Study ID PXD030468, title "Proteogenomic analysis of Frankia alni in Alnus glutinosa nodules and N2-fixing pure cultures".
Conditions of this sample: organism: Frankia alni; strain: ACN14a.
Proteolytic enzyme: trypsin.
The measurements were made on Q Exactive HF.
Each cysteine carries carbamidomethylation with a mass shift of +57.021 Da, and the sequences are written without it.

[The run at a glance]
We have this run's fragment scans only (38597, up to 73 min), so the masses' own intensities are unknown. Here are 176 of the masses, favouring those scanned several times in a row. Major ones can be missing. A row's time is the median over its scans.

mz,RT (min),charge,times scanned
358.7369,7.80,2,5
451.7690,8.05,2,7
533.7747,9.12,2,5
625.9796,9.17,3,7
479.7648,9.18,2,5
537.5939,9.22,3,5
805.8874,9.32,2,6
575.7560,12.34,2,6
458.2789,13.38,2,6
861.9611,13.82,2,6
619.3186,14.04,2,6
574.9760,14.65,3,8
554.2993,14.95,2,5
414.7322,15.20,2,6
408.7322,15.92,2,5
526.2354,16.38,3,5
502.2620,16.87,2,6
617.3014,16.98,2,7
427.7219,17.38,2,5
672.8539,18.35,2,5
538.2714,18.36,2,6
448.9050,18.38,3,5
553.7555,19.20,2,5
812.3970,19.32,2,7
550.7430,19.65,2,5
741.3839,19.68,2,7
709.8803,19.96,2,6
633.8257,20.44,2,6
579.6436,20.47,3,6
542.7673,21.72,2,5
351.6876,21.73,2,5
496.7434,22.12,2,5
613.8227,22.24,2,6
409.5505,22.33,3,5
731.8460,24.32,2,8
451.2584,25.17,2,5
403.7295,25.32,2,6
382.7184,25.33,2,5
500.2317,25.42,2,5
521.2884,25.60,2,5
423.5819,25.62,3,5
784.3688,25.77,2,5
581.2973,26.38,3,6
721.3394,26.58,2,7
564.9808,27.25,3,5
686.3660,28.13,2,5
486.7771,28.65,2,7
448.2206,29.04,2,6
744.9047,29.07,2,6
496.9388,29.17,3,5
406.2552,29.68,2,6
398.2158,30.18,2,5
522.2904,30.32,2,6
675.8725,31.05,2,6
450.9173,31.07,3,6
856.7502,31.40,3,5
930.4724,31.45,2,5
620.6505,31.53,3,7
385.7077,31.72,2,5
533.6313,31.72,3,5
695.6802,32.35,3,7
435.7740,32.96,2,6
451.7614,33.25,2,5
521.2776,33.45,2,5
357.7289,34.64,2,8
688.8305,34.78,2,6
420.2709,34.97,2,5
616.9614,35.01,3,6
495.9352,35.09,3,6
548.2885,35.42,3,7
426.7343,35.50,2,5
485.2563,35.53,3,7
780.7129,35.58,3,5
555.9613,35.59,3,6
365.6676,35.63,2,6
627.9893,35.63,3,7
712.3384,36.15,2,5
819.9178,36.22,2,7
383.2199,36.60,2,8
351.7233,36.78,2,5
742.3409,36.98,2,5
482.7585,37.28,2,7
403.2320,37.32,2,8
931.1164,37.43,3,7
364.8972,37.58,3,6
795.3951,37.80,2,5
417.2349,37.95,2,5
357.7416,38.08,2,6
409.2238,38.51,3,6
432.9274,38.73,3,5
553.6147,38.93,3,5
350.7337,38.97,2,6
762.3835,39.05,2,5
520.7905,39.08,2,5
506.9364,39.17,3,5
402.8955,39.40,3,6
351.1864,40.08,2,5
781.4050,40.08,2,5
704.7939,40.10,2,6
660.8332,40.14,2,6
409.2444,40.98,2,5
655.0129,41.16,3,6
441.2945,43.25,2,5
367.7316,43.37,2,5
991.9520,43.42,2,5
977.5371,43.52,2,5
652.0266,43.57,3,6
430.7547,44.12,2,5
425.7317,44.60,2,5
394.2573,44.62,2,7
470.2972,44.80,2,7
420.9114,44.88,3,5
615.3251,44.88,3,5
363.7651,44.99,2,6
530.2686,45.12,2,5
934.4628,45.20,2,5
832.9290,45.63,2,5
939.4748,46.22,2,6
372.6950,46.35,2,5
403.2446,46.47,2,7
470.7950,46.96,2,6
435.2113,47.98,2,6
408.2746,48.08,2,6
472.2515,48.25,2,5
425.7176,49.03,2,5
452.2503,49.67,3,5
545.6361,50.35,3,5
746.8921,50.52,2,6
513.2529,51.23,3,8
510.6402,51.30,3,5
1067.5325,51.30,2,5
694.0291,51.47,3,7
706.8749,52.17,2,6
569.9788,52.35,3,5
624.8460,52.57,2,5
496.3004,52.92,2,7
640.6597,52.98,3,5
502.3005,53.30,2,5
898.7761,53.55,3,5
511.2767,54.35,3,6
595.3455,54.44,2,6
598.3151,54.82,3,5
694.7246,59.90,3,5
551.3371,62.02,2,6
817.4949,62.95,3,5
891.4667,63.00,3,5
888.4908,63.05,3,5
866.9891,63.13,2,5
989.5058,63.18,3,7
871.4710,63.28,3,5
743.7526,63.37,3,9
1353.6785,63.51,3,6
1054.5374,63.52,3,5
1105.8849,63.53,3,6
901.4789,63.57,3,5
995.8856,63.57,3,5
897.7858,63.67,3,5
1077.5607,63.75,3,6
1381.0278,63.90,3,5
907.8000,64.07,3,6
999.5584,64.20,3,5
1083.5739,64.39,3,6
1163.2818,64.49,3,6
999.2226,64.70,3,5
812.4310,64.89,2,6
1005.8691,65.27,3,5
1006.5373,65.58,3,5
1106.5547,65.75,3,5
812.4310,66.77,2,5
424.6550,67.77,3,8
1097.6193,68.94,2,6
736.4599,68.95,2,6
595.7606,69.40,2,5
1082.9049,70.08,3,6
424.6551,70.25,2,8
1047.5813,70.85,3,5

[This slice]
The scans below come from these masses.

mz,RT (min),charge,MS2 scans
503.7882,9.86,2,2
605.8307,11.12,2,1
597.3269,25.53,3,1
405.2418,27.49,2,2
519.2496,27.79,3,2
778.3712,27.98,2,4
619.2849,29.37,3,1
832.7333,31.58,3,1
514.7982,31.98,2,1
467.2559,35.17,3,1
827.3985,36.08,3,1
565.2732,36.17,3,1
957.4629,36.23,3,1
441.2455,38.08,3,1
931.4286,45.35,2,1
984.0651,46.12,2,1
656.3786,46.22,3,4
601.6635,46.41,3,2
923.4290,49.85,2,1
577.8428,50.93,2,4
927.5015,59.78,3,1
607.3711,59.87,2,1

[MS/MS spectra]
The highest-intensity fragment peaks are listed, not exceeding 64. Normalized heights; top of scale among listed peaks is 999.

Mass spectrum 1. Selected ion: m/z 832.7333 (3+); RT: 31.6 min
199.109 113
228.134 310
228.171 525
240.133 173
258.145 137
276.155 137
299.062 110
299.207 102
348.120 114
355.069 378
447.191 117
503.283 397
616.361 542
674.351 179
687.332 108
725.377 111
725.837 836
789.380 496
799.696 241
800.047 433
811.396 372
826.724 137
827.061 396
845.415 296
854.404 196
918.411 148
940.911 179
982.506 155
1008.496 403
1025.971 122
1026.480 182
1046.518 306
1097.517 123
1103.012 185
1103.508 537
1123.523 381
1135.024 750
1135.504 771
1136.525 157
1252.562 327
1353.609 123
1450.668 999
Assignments:
- y_2, 276.16
- y_5, 503.28
- y_6, 616.36
- y_9, 1008.50
- y_10, 1123.52
- y_11, 1252.56
- y_12, 1353.61
- y_13, 1450.67
- y_13++, 725.84
- y_15++, 854.40
- y_20++, 1135.02
- b_2, 228.17
- b_3, 299.21
- b_6, 674.35
- b_7, 789.38
- b_8, 918.41
- b_9, 1046.52
- b_12++, 687.33
- b_16++, 940.91
- b_18++, 1025.97
- y_2-H2O, 258.15
- y_20-CH4SO++, 1103.01
- b_7-CH4SO, 725.38
- precursor-CH4SO+++, 811.40
- precursor-H2O+++, 826.72
- precursor-NH3+++, 827.06
- int(PT), 199.11
- int(IGG), 228.13
- int(AM[+15.9949]E), 348.12
- int(AM[+15.9949]EV), 447.19
- b_18++ iso1, 1026.48
Leading candidate: VKAM[+15.9949]EVDEKPTEDYNDIGGLEK
P(correct): 0.99
Lower-ranked matches: none in contention

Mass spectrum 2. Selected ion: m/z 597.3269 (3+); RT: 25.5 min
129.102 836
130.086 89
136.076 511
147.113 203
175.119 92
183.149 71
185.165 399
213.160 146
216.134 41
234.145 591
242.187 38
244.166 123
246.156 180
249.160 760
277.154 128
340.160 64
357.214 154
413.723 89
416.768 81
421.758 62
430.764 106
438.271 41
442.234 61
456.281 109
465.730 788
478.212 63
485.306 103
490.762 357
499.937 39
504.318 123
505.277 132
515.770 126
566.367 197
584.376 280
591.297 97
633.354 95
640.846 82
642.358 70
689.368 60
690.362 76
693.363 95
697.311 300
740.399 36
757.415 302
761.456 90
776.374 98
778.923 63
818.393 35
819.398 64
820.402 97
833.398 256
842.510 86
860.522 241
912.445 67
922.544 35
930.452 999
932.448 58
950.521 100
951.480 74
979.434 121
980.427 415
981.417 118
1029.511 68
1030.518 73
Assignments:
- y_1, 147.11
- y_2, 234.15
- y_4, 478.21
- y_5, 591.30
- y_7, 776.37
- y_8, 833.40
- y_9, 930.45
- y_9++, 465.73
- y_10, 1029.51
- y_13++, 693.36
- y_14++, 757.42
- y_14+++, 505.28
- b_2, 277.15
- b_4, 504.32
- b_5, 633.35
- b_6, 761.46
- b_7, 860.52
- b_7++, 430.76
- b_14++, 778.92
- y_1-H2O, 129.10
- y_1-NH3, 130.09
- y_2-H2O, 216.13
- y_9-H2O, 912.45
- b_7-H2O, 842.51
- b_7-H2O++, 421.76
- a_2, 249.16
- int(IK), 242.19
- int(PGGQ), 340.16
- int(KVE), 357.21
- int(VEKV), 456.28
- int(KVEK), 485.31
- imm Y, 136.08
- y_10 iso1, 1030.52
Leading candidate: YIKVEKVPGGQLEDSK
P(correct): 0.99
Lower-ranked matches: none in contention

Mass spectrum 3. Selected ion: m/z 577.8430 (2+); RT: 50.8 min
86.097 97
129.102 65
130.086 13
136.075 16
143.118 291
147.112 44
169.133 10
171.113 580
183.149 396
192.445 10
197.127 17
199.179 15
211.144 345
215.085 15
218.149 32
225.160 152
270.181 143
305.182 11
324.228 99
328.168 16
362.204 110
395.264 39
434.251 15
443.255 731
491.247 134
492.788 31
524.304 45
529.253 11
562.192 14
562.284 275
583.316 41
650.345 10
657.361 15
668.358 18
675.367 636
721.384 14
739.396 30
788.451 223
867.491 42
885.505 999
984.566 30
Assignments:
- y_1, 147.11
- y_2, 218.15
- y_3, 305.18
- y_4, 362.20
- y_5, 491.25
- y_6, 562.28
- y_7, 675.37
- y_8, 788.45
- y_9, 885.51
- y_9++, 443.26
- y_10, 984.57
- y_10++, 492.79
- b_2, 171.11
- b_3, 270.18
- y_1-H2O, 129.10
- y_1-NH3, 130.09
- y_7-H2O, 657.36
- y_9-H2O, 867.49
- y_9-H2O++, 434.25
- a_2, 143.12
- int(VP-CO), 169.13
- int(PL-CO), 183.15
- int(VP), 197.13
- int(PL), 211.14
- int(PLL), 324.23
- int(PLLA), 395.26
- int(PLLAE), 524.30
- imm L/I, 86.10
Leading candidate: GLVPLLAEGSAK
P(correct): 0.99
Lower-ranked matches: none in contention

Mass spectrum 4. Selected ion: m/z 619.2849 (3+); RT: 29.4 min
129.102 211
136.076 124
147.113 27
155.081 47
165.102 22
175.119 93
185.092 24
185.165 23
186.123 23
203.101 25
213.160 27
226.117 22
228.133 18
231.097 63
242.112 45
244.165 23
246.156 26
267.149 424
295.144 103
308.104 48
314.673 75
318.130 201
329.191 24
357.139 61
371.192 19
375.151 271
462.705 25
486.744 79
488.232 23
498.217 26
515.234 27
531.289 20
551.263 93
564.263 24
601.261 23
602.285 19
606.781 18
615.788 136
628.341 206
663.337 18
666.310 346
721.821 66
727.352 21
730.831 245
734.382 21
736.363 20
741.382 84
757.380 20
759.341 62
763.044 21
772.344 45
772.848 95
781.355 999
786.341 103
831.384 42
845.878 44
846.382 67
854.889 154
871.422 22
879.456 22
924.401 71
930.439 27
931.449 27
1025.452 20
Assignments:
- y_1, 175.12
- y_3, 329.19
- y_3++, 165.10
- y_8++, 486.74
- y_9++, 551.26
- y_10++, 615.79
- y_11++, 666.31
- y_12++, 730.83
- y_13++, 781.36
- y_14++, 854.89
- b_2, 295.14
- y_10-H2O++, 606.78
- y_12-H2O++, 721.82
- y_13-H2O++, 772.34
- y_13-NH3++, 772.85
- y_14-H2O++, 845.88
- y_14-NH3++, 846.38
- a_2, 267.15
- int(GP), 155.08
- int(TE-CO), 203.10
- int(TE), 231.10
Leading candidate: FFTETEENNQMRGPR
P(correct): 0.99
Lower-ranked matches: none in contention

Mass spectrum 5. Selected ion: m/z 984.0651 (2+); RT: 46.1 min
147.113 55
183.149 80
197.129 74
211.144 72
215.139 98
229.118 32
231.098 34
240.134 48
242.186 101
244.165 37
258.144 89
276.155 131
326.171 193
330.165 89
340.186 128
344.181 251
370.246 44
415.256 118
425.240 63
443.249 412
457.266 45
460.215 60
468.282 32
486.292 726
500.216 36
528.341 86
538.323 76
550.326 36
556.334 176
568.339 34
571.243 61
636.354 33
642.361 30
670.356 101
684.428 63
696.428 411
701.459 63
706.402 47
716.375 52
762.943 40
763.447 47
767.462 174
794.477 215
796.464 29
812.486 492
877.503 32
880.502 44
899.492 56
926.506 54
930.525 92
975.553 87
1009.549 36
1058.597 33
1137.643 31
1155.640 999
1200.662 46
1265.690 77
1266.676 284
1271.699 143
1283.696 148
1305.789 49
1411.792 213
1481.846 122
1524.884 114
Assignments:
- y_1, 147.11
- y_2, 276.16
- y_4, 486.29
- y_6, 696.43
- y_7, 767.46
- y_8, 930.53
- y_9, 1058.60
- y_10, 1155.64
- y_11, 1283.70
- y_12, 1411.79
- y_12++, 706.40
- y_13, 1524.88
- y_13++, 762.94
- b_2, 215.14
- b_3, 344.18
- b_4, 443.25
- b_5, 556.33
- b_6, 684.43
- b_7, 812.49
- b_10, 1200.66
- b_11, 1271.70
- b_11++, 636.35
- b_13, 1481.85
- y_2-H2O, 258.14
- y_4-H2O, 468.28
- y_11-H2O, 1265.69
- y_11-NH3, 1266.68
- b_2-H2O, 197.13
- b_3-H2O, 326.17
- b_4-H2O, 425.24
- b_5-H2O, 538.32
- b_7-H2O, 794.48
- a_4, 415.26
- a_5, 528.34
- precursor-NH3++, 975.55
- int(PL-CO), 183.15
- int(PL), 211.14
- int(EV), 229.12
- int(TE), 231.10
- int(LK), 242.19
- int(TEV), 330.17
- int(PIE), 340.19
- int(LKQ), 370.25
- int(PQYA), 460.22
- int(PLPIE), 550.33
- int(PQYAPL), 670.36
- y_13++ iso1, 763.45
Leading candidate: LTEVLKQPQYAPLPIEK
P(correct): 0.99
Lower-ranked matches: none in contention

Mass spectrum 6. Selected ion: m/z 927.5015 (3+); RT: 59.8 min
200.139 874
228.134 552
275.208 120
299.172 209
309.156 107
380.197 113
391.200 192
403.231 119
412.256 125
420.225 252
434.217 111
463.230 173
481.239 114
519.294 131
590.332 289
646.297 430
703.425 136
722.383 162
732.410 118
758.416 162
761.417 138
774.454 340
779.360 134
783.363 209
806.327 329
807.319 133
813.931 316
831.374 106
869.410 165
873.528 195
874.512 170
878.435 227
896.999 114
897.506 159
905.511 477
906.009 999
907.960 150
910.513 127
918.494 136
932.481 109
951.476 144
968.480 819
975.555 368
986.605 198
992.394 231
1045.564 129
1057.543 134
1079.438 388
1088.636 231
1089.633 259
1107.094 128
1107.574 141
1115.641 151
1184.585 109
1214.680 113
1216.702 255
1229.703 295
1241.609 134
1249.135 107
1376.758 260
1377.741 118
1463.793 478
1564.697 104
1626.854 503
Assignments: none
Leading candidate: not identified

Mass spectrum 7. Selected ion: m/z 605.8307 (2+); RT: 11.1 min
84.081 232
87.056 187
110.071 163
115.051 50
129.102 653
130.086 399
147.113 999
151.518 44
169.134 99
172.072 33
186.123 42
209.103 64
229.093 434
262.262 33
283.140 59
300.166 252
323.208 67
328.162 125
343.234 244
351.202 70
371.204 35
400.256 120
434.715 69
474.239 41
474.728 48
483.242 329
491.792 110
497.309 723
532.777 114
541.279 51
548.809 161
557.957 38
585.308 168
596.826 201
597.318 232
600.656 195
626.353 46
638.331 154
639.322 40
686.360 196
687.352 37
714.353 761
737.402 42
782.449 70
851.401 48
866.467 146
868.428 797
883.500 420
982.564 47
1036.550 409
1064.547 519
Assignments:
- y_1, 147.11
- y_3, 343.23
- y_4, 400.26
- y_5, 497.31
- y_6, 626.35
- y_7, 782.45
- y_8, 883.50
- y_9, 982.56
- y_9++, 491.79
- y_10++, 548.81
- b_2, 115.05
- b_3, 229.09
- b_4, 328.16
- b_6, 585.31
- b_7, 714.35
- b_9, 868.43
- b_9++, 434.72
- b_10++, 483.24
- b_11, 1064.55
- b_11++, 532.78
- y_1-H2O, 129.10
- y_1-NH3, 130.09
- y_8-NH3, 866.47
- b_9-NH3, 851.40
- b_10-H2O++, 474.24
- b_10-NH3++, 474.73
- a_2, 87.06
- a_4, 300.17
- a_7, 686.36
- a_11, 1036.55
- precursor-H2O++, 596.83
- precursor-NH3++, 597.32
- int(GN), 172.07
- int(PGPV), 351.20
- imm K-NH3, 84.08
Leading candidate: GGNVTREPGPVK
P(correct): 0.99
Lower-ranked matches: none in contention

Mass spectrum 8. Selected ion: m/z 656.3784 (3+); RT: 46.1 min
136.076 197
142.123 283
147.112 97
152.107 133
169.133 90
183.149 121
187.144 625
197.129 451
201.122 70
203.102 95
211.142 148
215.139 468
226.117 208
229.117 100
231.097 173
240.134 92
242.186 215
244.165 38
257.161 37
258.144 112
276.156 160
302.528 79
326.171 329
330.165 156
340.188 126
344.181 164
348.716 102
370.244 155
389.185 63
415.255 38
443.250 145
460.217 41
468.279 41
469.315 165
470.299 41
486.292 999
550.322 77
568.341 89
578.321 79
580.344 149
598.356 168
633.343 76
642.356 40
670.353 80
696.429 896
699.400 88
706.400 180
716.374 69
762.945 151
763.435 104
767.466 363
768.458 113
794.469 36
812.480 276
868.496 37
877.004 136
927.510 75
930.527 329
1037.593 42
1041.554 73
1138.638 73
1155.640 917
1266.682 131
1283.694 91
Same neutral mass as scan 5, in a different charge state and at about the same time. Shared peaks include that scan's y_4, y_6, y_7, y_8, y_10, y_11, y_12++ and y_13++.
Assignments:
- y_1, 147.11
- y_2, 276.16
- y_4, 486.29
- y_6, 696.43
- y_6++, 348.72
- y_7, 767.47
- y_8, 930.53
- y_10, 1155.64
- y_10++, 578.32
- y_11, 1283.69
- y_11++, 642.36
- y_12++, 706.40
- y_13++, 762.95
- y_15++, 877.00
- y_16++, 927.51
- b_2, 215.14
- b_3, 344.18
- b_4, 443.25
- b_7, 812.48
- b_9, 1037.59
- y_2-H2O, 258.14
- y_4-H2O, 468.28
- y_9-NH3, 1041.55
- y_11-NH3, 1266.68
- y_11-H2O++, 633.34
- y_15-NH3++, 868.50
- b_2-H2O, 197.13
- b_3-H2O, 326.17
- b_7-H2O, 794.47
- a_2, 187.14
- a_4, 415.26
- int(PL-CO), 183.15
- int(EV-CO), 201.12
- int(TE-CO), 203.10
- int(PL), 211.14
- int(QP), 226.12
- int(EV), 229.12
- int(TE), 231.10
- int(LK), 242.19
- int(KQ), 257.16
- int(TEV), 330.17
- int(PIE), 340.19
- int(LKQ), 370.24
- int(PQYA), 460.22
- int(VLKQ), 469.32
- int(EVLK), 470.30
- int(PLPIE), 550.32
- int(PQYAPL), 670.35
- imm Y, 136.08
Leading candidate: LTEVLKQPQYAPLPIEK
P(correct): 0.99
Lower-ranked matches: none in contention

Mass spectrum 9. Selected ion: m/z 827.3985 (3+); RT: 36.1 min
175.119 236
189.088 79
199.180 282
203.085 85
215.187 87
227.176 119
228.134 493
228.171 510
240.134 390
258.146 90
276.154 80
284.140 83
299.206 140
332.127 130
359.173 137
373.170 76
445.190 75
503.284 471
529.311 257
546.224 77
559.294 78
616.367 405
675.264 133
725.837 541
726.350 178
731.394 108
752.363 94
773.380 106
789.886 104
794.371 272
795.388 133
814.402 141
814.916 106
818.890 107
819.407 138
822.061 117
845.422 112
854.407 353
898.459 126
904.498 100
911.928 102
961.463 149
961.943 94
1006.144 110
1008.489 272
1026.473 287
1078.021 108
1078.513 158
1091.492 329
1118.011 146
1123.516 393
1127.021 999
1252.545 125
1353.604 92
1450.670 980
Relative to scan 1, the neutral mass is about 16.00 Da lighter. Recurring here: that scan's y_6, y_9, y_10, y_11, y_12, y_13, y_13++ and y_15++. Moved by the same mass, divided by the ion's charge: that scan's b_7 to 773.38, y_20++ to 1127.02.
Assignments:
- y_2, 276.15
- y_5, 503.28
- y_6, 616.37
- y_7, 731.39
- y_8, 845.42
- y_9, 1008.49
- y_10, 1123.52
- y_11, 1252.55
- y_12, 1353.60
- y_13, 1450.67
- y_13++, 725.84
- y_14++, 789.89
- y_15++, 854.41
- y_16++, 911.93
- y_17++, 961.46
- y_19++, 1091.49
- y_20++, 1127.02
- b_2, 228.17
- b_3, 299.21
- b_5, 559.29
- b_7, 773.38
- y_2-H2O, 258.15
- y_20-H2O++, 1118.01
- int(AM), 203.09
- int(IGG), 228.13
- int(AME), 332.13
- int(DEK), 373.17
Leading candidate: VKAMEVDEKPTEDYNDIGGLEK
P(correct): 0.99
Lower-ranked matches: none in contention

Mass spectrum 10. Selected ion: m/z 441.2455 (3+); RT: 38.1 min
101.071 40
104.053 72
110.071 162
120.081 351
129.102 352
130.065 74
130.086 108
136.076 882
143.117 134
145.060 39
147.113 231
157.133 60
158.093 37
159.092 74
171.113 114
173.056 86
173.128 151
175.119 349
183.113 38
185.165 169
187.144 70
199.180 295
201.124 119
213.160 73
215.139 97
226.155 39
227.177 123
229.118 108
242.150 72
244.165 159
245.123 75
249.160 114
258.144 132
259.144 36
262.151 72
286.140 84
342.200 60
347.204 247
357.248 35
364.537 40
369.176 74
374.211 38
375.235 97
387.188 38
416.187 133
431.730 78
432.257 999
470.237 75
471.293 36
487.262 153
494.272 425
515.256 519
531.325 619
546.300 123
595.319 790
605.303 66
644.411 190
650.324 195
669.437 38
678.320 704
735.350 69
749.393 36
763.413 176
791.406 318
Assignments:
- y_1, 175.12
- y_2, 262.15
- y_3, 375.24
- y_4, 432.26
- y_5, 531.33
- y_6, 644.41
- b_4, 416.19
- b_5, 515.26
- b_6, 678.32
- b_7, 791.41
- y_1-NH3, 158.09
- y_2-NH3, 245.12
- a_5, 487.26
- a_6, 650.32
- a_7, 763.41
- int(GL-CO), 143.12
- int(GL), 171.11
- int(LS-CO), 173.13
- int(LS-H2O), 183.11
- int(LV-CO), 185.17
- int(LS), 201.12
- int(LV), 213.16
- int(GLS), 258.14
- imm Y, 136.08
Leading candidate: RGDSVYLVGLSR
P(correct): 0.99
Lower-ranked matches: none in contention
Probably mixed in: DGLTFATR (2+), giving b_2 173.06, b_3 286.14, y_3 347.20, b_4 387.19, y_4 494.27, y_5 595.32

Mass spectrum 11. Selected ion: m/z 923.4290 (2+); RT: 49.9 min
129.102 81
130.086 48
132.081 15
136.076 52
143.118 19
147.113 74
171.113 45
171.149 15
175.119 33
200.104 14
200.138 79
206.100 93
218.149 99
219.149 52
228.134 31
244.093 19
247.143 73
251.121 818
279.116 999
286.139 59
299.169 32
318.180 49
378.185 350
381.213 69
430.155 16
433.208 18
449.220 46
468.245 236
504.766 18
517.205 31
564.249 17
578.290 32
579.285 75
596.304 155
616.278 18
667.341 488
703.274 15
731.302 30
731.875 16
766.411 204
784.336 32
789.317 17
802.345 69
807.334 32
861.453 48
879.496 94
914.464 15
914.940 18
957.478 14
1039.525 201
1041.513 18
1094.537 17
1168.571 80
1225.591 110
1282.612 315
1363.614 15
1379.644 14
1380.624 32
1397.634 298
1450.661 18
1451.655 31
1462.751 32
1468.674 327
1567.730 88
Assignments:
- y_1, 147.11
- y_2, 218.15
- y_3, 381.21
- y_4, 468.25
- y_5, 596.30
- y_6, 667.34
- y_7, 766.41
- y_8, 879.50
- y_9, 1039.53
- y_10, 1168.57
- y_11, 1225.59
- y_12, 1282.61
- y_13, 1397.63
- y_14, 1468.67
- y_15, 1567.73
- b_2, 279.12
- b_3, 378.19
- b_4, 449.22
- b_5, 564.25
- b_8, 807.33
- y_1-H2O, 129.10
- y_1-NH3, 130.09
- y_2-H2O, 200.14
- y_5-H2O, 578.29
- y_14-H2O, 1450.66
- y_14-NH3, 1451.66
- b_8-H2O, 789.32
- a_2, 251.12
- int(VA-CO), 143.12
- int(VA), 171.11
- int(AQ), 200.10
- int(FV-CO), 219.15
- int(ADG), 244.09
- int(FV), 247.14
- int(VAD), 286.14
- int(VAQ), 299.17
- int(FVA), 318.18
- int(FVAD), 433.21
- imm Y, 136.08
Leading candidate: MFVADGGECLVAQSYAK
P(correct): 0.99
Lower-ranked matches: none in contention

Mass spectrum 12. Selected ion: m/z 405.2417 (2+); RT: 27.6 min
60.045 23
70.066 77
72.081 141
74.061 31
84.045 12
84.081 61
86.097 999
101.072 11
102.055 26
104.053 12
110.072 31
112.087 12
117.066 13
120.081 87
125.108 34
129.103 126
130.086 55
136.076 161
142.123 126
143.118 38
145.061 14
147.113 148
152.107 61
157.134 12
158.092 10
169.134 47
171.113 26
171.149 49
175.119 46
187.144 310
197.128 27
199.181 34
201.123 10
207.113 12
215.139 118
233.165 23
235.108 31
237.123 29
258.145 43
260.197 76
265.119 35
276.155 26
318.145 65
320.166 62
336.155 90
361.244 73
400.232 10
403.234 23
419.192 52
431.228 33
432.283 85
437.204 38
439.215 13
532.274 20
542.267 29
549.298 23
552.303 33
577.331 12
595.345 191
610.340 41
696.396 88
Assignments: none
Leading candidate: unidentified

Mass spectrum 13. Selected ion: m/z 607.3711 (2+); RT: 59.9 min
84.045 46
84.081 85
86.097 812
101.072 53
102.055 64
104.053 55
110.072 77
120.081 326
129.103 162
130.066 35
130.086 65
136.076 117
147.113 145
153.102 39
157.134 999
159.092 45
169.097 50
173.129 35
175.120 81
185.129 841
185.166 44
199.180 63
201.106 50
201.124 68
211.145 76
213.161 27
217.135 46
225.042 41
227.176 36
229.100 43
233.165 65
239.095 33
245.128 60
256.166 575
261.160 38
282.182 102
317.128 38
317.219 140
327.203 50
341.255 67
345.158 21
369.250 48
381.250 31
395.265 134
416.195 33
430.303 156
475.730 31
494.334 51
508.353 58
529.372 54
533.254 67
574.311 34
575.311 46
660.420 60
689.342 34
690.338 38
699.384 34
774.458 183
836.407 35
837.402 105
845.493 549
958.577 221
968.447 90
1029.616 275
Assignments:
- y_1, 147.11
- y_3, 317.22
- y_4, 430.30
- y_5, 529.37
- y_7, 774.46
- y_8, 845.49
- y_9, 958.58
- y_10, 1029.62
- b_2, 185.13
- b_3, 256.17
- b_4, 369.25
- y_1-H2O, 129.10
- y_1-NH3, 130.09
- a_2, 157.13
- a_4, 341.26
- int(VL-CO), 185.17
- int(VL), 213.16
- int(ANM), 317.13
- int(NMV), 345.16
- int(ANMV), 416.20
- imm K-NH3, 84.08
- imm L/I, 86.10
- imm M, 104.05
Leading candidate: ALAIANMVLGLK
P(correct): 0.99
Lower-ranked matches: none in contention

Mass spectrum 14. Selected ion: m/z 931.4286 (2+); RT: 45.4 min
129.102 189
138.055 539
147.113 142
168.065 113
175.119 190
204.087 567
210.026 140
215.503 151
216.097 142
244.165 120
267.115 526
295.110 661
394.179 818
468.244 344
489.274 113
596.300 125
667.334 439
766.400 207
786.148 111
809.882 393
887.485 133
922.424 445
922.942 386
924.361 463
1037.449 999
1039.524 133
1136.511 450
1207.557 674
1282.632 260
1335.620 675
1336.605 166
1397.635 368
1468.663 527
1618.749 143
Against scan 11, the neutral mass is about 16.00 Da heavier. The peaks in common include that scan's y_4, y_5, y_6, y_7, y_9, y_12, y_13 and y_14. Shifted by that mass: scan 11's b_2 to 295.11, b_3 to 394.18.
Assignments:
- y_1, 147.11
- y_4, 468.24
- y_5, 596.30
- y_6, 667.33
- y_7, 766.40
- y_9, 1039.52
- y_12, 1282.63
- y_13, 1397.64
- y_14, 1468.66
- b_2, 295.11
- b_3, 394.18
- y_1-H2O, 129.10
- y_11-H2O, 1207.56
- a_2, 267.12
- precursor-H2O++, 922.42
- int(QS), 216.10
Leading candidate: M[+15.9949]FVADGGECLVAQSYAK
P(correct): 0.99
Lower-ranked matches: none in contention

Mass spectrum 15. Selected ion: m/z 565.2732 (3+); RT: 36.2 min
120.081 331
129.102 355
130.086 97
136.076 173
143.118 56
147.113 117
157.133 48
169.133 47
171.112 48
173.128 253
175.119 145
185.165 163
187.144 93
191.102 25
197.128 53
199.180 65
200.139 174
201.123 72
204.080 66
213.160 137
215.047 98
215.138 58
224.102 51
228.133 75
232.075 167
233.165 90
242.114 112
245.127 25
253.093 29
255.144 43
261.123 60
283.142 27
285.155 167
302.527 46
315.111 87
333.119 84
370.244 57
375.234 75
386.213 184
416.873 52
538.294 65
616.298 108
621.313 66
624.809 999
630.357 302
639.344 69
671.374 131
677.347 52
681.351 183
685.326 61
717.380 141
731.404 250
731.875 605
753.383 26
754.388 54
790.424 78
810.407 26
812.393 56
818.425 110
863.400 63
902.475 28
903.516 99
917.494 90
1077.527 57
Assignments:
- y_1, 175.12
- y_3, 386.21
- y_6, 685.33
- y_10++, 624.81
- y_11++, 681.35
- y_12++, 731.88
- b_2, 232.08
- b_3, 333.12
- y_2-NH3, 255.14
- y_10-NH3++, 616.30
- b_3-H2O, 315.11
- a_2, 204.08
- int(TI-CO), 187.14
- int(TI-H2O), 197.13
- int(TI), 215.14
- int(FP), 245.13
- int(PY), 261.12
- imm F, 120.08
- imm Y, 136.08
Leading candidate: ACTIPYRFPSDNPR
P(correct): 0.85
Lower-ranked matches: none in contention

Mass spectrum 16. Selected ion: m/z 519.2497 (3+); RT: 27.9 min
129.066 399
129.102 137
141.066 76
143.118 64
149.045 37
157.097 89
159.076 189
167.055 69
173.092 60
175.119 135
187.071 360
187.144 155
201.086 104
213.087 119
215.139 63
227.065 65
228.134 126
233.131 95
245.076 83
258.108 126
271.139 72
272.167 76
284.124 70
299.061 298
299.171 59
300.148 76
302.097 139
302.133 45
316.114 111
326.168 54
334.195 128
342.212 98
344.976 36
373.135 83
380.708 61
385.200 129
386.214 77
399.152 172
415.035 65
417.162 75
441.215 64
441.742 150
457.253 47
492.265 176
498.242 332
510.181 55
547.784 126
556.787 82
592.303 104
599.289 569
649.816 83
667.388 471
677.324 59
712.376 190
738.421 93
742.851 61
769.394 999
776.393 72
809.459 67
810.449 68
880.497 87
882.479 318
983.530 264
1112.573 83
Assignments:
- y_1, 175.12
- y_3, 441.22
- y_4, 498.24
- y_5, 599.29
- y_5++, 300.15
- y_6, 712.38
- y_7, 769.39
- y_7++, 385.20
- y_8, 882.48
- y_8++, 441.74
- y_9, 983.53
- y_9++, 492.27
- y_10, 1112.57
- y_10++, 556.79
- y_11++, 592.30
- y_12++, 649.82
- y_14++, 742.85
- b_2, 129.07
- b_3, 258.11
- b_4, 373.14
- y_10-H2O++, 547.78
- int(TG-H2O), 141.07
- int(TG), 159.08
- int(AE-CO), 173.09
- int(GE), 187.07
- int(TL-CO), 187.14
- int(AE), 201.09
- int(TL), 215.14
- int(ED-H2O), 227.07
- int(ED), 245.08
- int(AET-H2O), 284.12
- int(GED), 302.10
- int(AET), 302.13
- int(EDA), 316.11
- int(DAET), 417.16
Leading candidate: AGEDAETLGLTGHER
P(correct): 0.99
Lower-ranked matches: none in contention

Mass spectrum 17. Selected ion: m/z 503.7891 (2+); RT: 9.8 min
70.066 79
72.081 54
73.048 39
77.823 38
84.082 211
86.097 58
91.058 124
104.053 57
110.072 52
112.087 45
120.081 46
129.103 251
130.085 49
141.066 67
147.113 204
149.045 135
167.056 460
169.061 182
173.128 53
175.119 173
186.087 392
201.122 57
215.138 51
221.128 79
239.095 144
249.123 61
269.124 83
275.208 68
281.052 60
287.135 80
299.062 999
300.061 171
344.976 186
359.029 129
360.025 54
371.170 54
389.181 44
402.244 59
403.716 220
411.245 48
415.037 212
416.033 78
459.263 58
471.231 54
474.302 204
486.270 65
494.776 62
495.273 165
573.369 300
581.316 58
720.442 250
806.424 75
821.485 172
Assignments:
- y_1, 147.11
- y_2, 275.21
- y_4, 474.30
- y_5, 573.37
- y_6, 720.44
- y_7, 821.49
- y_7++, 411.25
- b_2, 186.09
- b_3, 287.14
- y_1-H2O, 129.10
- y_1-NH3, 130.09
- y_7-H2O++, 402.24
- y_8-H2O++, 459.26
- b_2-NH3, 169.06
- b_3-H2O, 269.12
- precursor-H2O++, 494.78
- precursor-NH3++, 495.27
- imm V, 72.08
- imm K-NH3, 84.08
- imm F, 120.08
Leading candidate: ANTFVAQKK
P(correct): 0.99
Lower-ranked matches: none in contention

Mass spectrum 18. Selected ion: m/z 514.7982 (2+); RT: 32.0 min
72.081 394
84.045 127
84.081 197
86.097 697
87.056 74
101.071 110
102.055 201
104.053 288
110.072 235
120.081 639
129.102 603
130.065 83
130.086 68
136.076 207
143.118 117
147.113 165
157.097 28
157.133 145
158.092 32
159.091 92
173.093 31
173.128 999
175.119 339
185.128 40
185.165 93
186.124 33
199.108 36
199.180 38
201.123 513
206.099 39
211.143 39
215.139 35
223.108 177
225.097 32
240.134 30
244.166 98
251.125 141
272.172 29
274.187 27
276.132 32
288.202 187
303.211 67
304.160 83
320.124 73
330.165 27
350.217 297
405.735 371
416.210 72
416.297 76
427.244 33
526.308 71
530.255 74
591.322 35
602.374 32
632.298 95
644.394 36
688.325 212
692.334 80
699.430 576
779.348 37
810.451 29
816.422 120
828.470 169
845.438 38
Assignments:
- y_1, 175.12
- y_2, 303.21
- y_3, 416.30
- y_4, 602.37
- y_5, 699.43
- y_5++, 350.22
- y_6, 828.47
- b_2, 201.12
- b_3, 330.17
- y_1-NH3, 158.09
- y_6-H2O, 810.45
- y_6-H2O++, 405.74
- a_2, 173.13
- imm E-H2O, 84.05
- imm K-NH3, 84.08
- imm L/I, 86.10
- imm E, 102.06
- imm W, 159.09
Leading candidate: SIEPWLKR
P(correct): 0.90
Lower-ranked matches: none in contention

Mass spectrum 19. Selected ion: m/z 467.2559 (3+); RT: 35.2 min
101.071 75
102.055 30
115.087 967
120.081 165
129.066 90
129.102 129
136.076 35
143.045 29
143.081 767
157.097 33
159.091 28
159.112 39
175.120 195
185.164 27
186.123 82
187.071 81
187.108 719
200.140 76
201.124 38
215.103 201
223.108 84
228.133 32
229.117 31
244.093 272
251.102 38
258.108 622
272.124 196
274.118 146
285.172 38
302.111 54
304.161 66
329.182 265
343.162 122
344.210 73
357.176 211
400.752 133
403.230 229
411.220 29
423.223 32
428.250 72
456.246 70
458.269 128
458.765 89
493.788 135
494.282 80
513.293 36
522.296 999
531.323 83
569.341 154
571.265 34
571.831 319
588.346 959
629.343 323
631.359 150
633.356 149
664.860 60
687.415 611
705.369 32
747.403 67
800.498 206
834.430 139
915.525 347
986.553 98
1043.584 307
Assignments:
- y_1, 175.12
- y_2, 304.16
- y_3, 403.23
- y_4, 531.32
- y_5, 588.35
- y_6, 687.42
- y_6++, 344.21
- y_7, 800.50
- y_7++, 400.75
- y_8, 915.53
- y_8++, 458.27
- y_9++, 493.79
- y_10, 1043.58
- y_10++, 522.30
- y_11++, 571.83
- y_12++, 629.34
- y_13++, 664.86
- b_2, 143.08
- b_3, 258.11
- b_4, 357.18
- y_10-H2O++, 513.29
- a_2, 115.09
- a_4, 329.18
- int(GA-CO), 101.07
- int(GA), 129.07
- int(VG-CO), 129.10
- int(VG), 157.10
- int(GK), 186.12
- int(AD), 187.07
- int(DV-CO), 187.11
- int(DL-CO), 201.12
- int(DV), 215.10
- int(VGA), 228.13
- int(DL), 229.12
- int(GAD), 244.09
- int(DVG), 272.12
- int(ADVG), 343.16
- imm E, 102.06
Leading candidate: AADVGADLVGKVER
P(correct): 0.99
Lower-ranked matches: none in contention

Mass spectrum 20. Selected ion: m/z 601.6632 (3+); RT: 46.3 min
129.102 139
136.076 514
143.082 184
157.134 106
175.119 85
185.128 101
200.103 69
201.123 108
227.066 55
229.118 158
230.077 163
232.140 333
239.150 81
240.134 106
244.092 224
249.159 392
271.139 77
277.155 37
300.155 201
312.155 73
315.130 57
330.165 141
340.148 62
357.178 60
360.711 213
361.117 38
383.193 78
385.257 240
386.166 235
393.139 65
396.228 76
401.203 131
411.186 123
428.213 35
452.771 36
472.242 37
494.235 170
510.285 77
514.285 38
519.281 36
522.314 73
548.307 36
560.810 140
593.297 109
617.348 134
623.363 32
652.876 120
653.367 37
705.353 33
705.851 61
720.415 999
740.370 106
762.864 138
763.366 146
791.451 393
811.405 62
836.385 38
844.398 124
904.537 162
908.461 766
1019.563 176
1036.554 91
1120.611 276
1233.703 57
Assignments:
- y_1, 175.12
- y_3, 385.26
- y_4, 522.31
- y_5, 623.36
- y_6, 720.42
- y_6++, 360.71
- y_7, 791.45
- y_7++, 396.23
- y_8, 904.54
- y_8++, 452.77
- y_9, 1019.56
- y_9++, 510.29
- y_10, 1120.61
- y_10++, 560.81
- y_11, 1233.70
- y_11++, 617.35
- y_12++, 652.88
- b_2, 143.08
- b_3, 271.14
- b_4, 386.17
- int(DIA), 300.16
- int(LTD-H2O), 312.16
- int(AQD), 315.13
- int(LTD), 330.17
- int(QDI), 357.18
- int(ALTD), 401.20
- int(AQDI), 428.21
Leading candidate: AAQDIALTDLAPTHPIR
P(correct): 0.75
Lower-ranked matches: none in contention

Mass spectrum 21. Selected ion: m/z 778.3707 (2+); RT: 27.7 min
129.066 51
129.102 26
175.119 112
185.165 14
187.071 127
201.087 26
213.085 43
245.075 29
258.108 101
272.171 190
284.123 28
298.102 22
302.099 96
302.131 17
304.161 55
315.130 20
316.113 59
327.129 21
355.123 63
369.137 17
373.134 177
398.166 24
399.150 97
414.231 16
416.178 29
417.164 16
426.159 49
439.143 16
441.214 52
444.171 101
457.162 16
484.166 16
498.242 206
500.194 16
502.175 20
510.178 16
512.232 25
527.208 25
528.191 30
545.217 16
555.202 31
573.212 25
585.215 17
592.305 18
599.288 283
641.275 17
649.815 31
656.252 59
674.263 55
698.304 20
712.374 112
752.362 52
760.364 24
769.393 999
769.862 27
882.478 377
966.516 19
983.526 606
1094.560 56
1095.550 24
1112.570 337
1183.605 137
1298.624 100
The same neutral mass as scan 16, at another charge and at about the same time. The peaks in common include that scan's y_5, y_6, y_7, y_8, y_9, y_10, y_11++ and y_12++.
Assignments:
- y_1, 175.12
- y_2, 304.16
- y_4, 498.24
- y_5, 599.29
- y_6, 712.37
- y_7, 769.39
- y_8, 882.48
- y_9, 983.53
- y_10, 1112.57
- y_11, 1183.61
- y_11++, 592.31
- y_12, 1298.62
- y_12++, 649.82
- b_2, 129.07
- b_3, 258.11
- b_4, 373.13
- b_5, 444.17
- b_6, 573.21
- b_7, 674.26
- y_7-NH3, 752.36
- y_10-H2O, 1094.56
- y_10-NH3, 1095.55
- b_4-H2O, 355.12
- b_5-H2O, 426.16
- b_6-H2O, 555.20
- b_7-H2O, 656.25
- a_5, 416.18
- a_6, 545.22
- precursor-NH3++, 769.86
- int(GE), 187.07
- int(AE), 201.09
- int(ED), 245.08
- int(EDA-H2O), 298.10
- int(GED), 302.10
- int(EDA), 316.11
- int(DAET), 417.16
Leading candidate: AGEDAETLGLTGHER
P(correct): 0.99
Lower-ranked matches: none in contention

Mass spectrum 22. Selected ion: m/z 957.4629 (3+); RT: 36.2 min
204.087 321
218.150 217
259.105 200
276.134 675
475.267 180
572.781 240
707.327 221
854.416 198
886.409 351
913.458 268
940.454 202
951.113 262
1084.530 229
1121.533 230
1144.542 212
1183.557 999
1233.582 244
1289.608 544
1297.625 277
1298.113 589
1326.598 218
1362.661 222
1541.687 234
Assignments: none
Leading candidate: unidentified

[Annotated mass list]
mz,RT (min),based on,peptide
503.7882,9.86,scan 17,ANTFVAQKK
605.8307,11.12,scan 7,GGNVTREPGPVK
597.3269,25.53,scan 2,YIKVEKVPGGQLEDSK
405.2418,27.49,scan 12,unknown
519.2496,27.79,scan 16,AGEDAETLGLTGHER
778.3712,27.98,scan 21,AGEDAETLGLTGHER
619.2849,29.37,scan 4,FFTETEENNQMRGPR
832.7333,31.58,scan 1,VKAM[+15.9949]EVDEKPTEDYNDIGGLEK
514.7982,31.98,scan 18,SIEPWLKR
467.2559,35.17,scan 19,AADVGADLVGKVER
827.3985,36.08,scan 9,VKAMEVDEKPTEDYNDIGGLEK
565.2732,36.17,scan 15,ACTIPYRFPSDNPR
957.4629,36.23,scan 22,unknown
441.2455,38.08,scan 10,RGDSVYLVGLSR
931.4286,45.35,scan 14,M[+15.9949]FVADGGECLVAQSYAK
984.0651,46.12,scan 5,LTEVLKQPQYAPLPIEK
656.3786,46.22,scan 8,LTEVLKQPQYAPLPIEK
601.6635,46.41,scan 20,AAQDIALTDLAPTHPIR (uncertain)
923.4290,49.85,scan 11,MFVADGGECLVAQSYAK
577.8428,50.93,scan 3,GLVPLLAEGSAK
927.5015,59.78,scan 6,unknown
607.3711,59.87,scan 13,ALAIANMVLGLK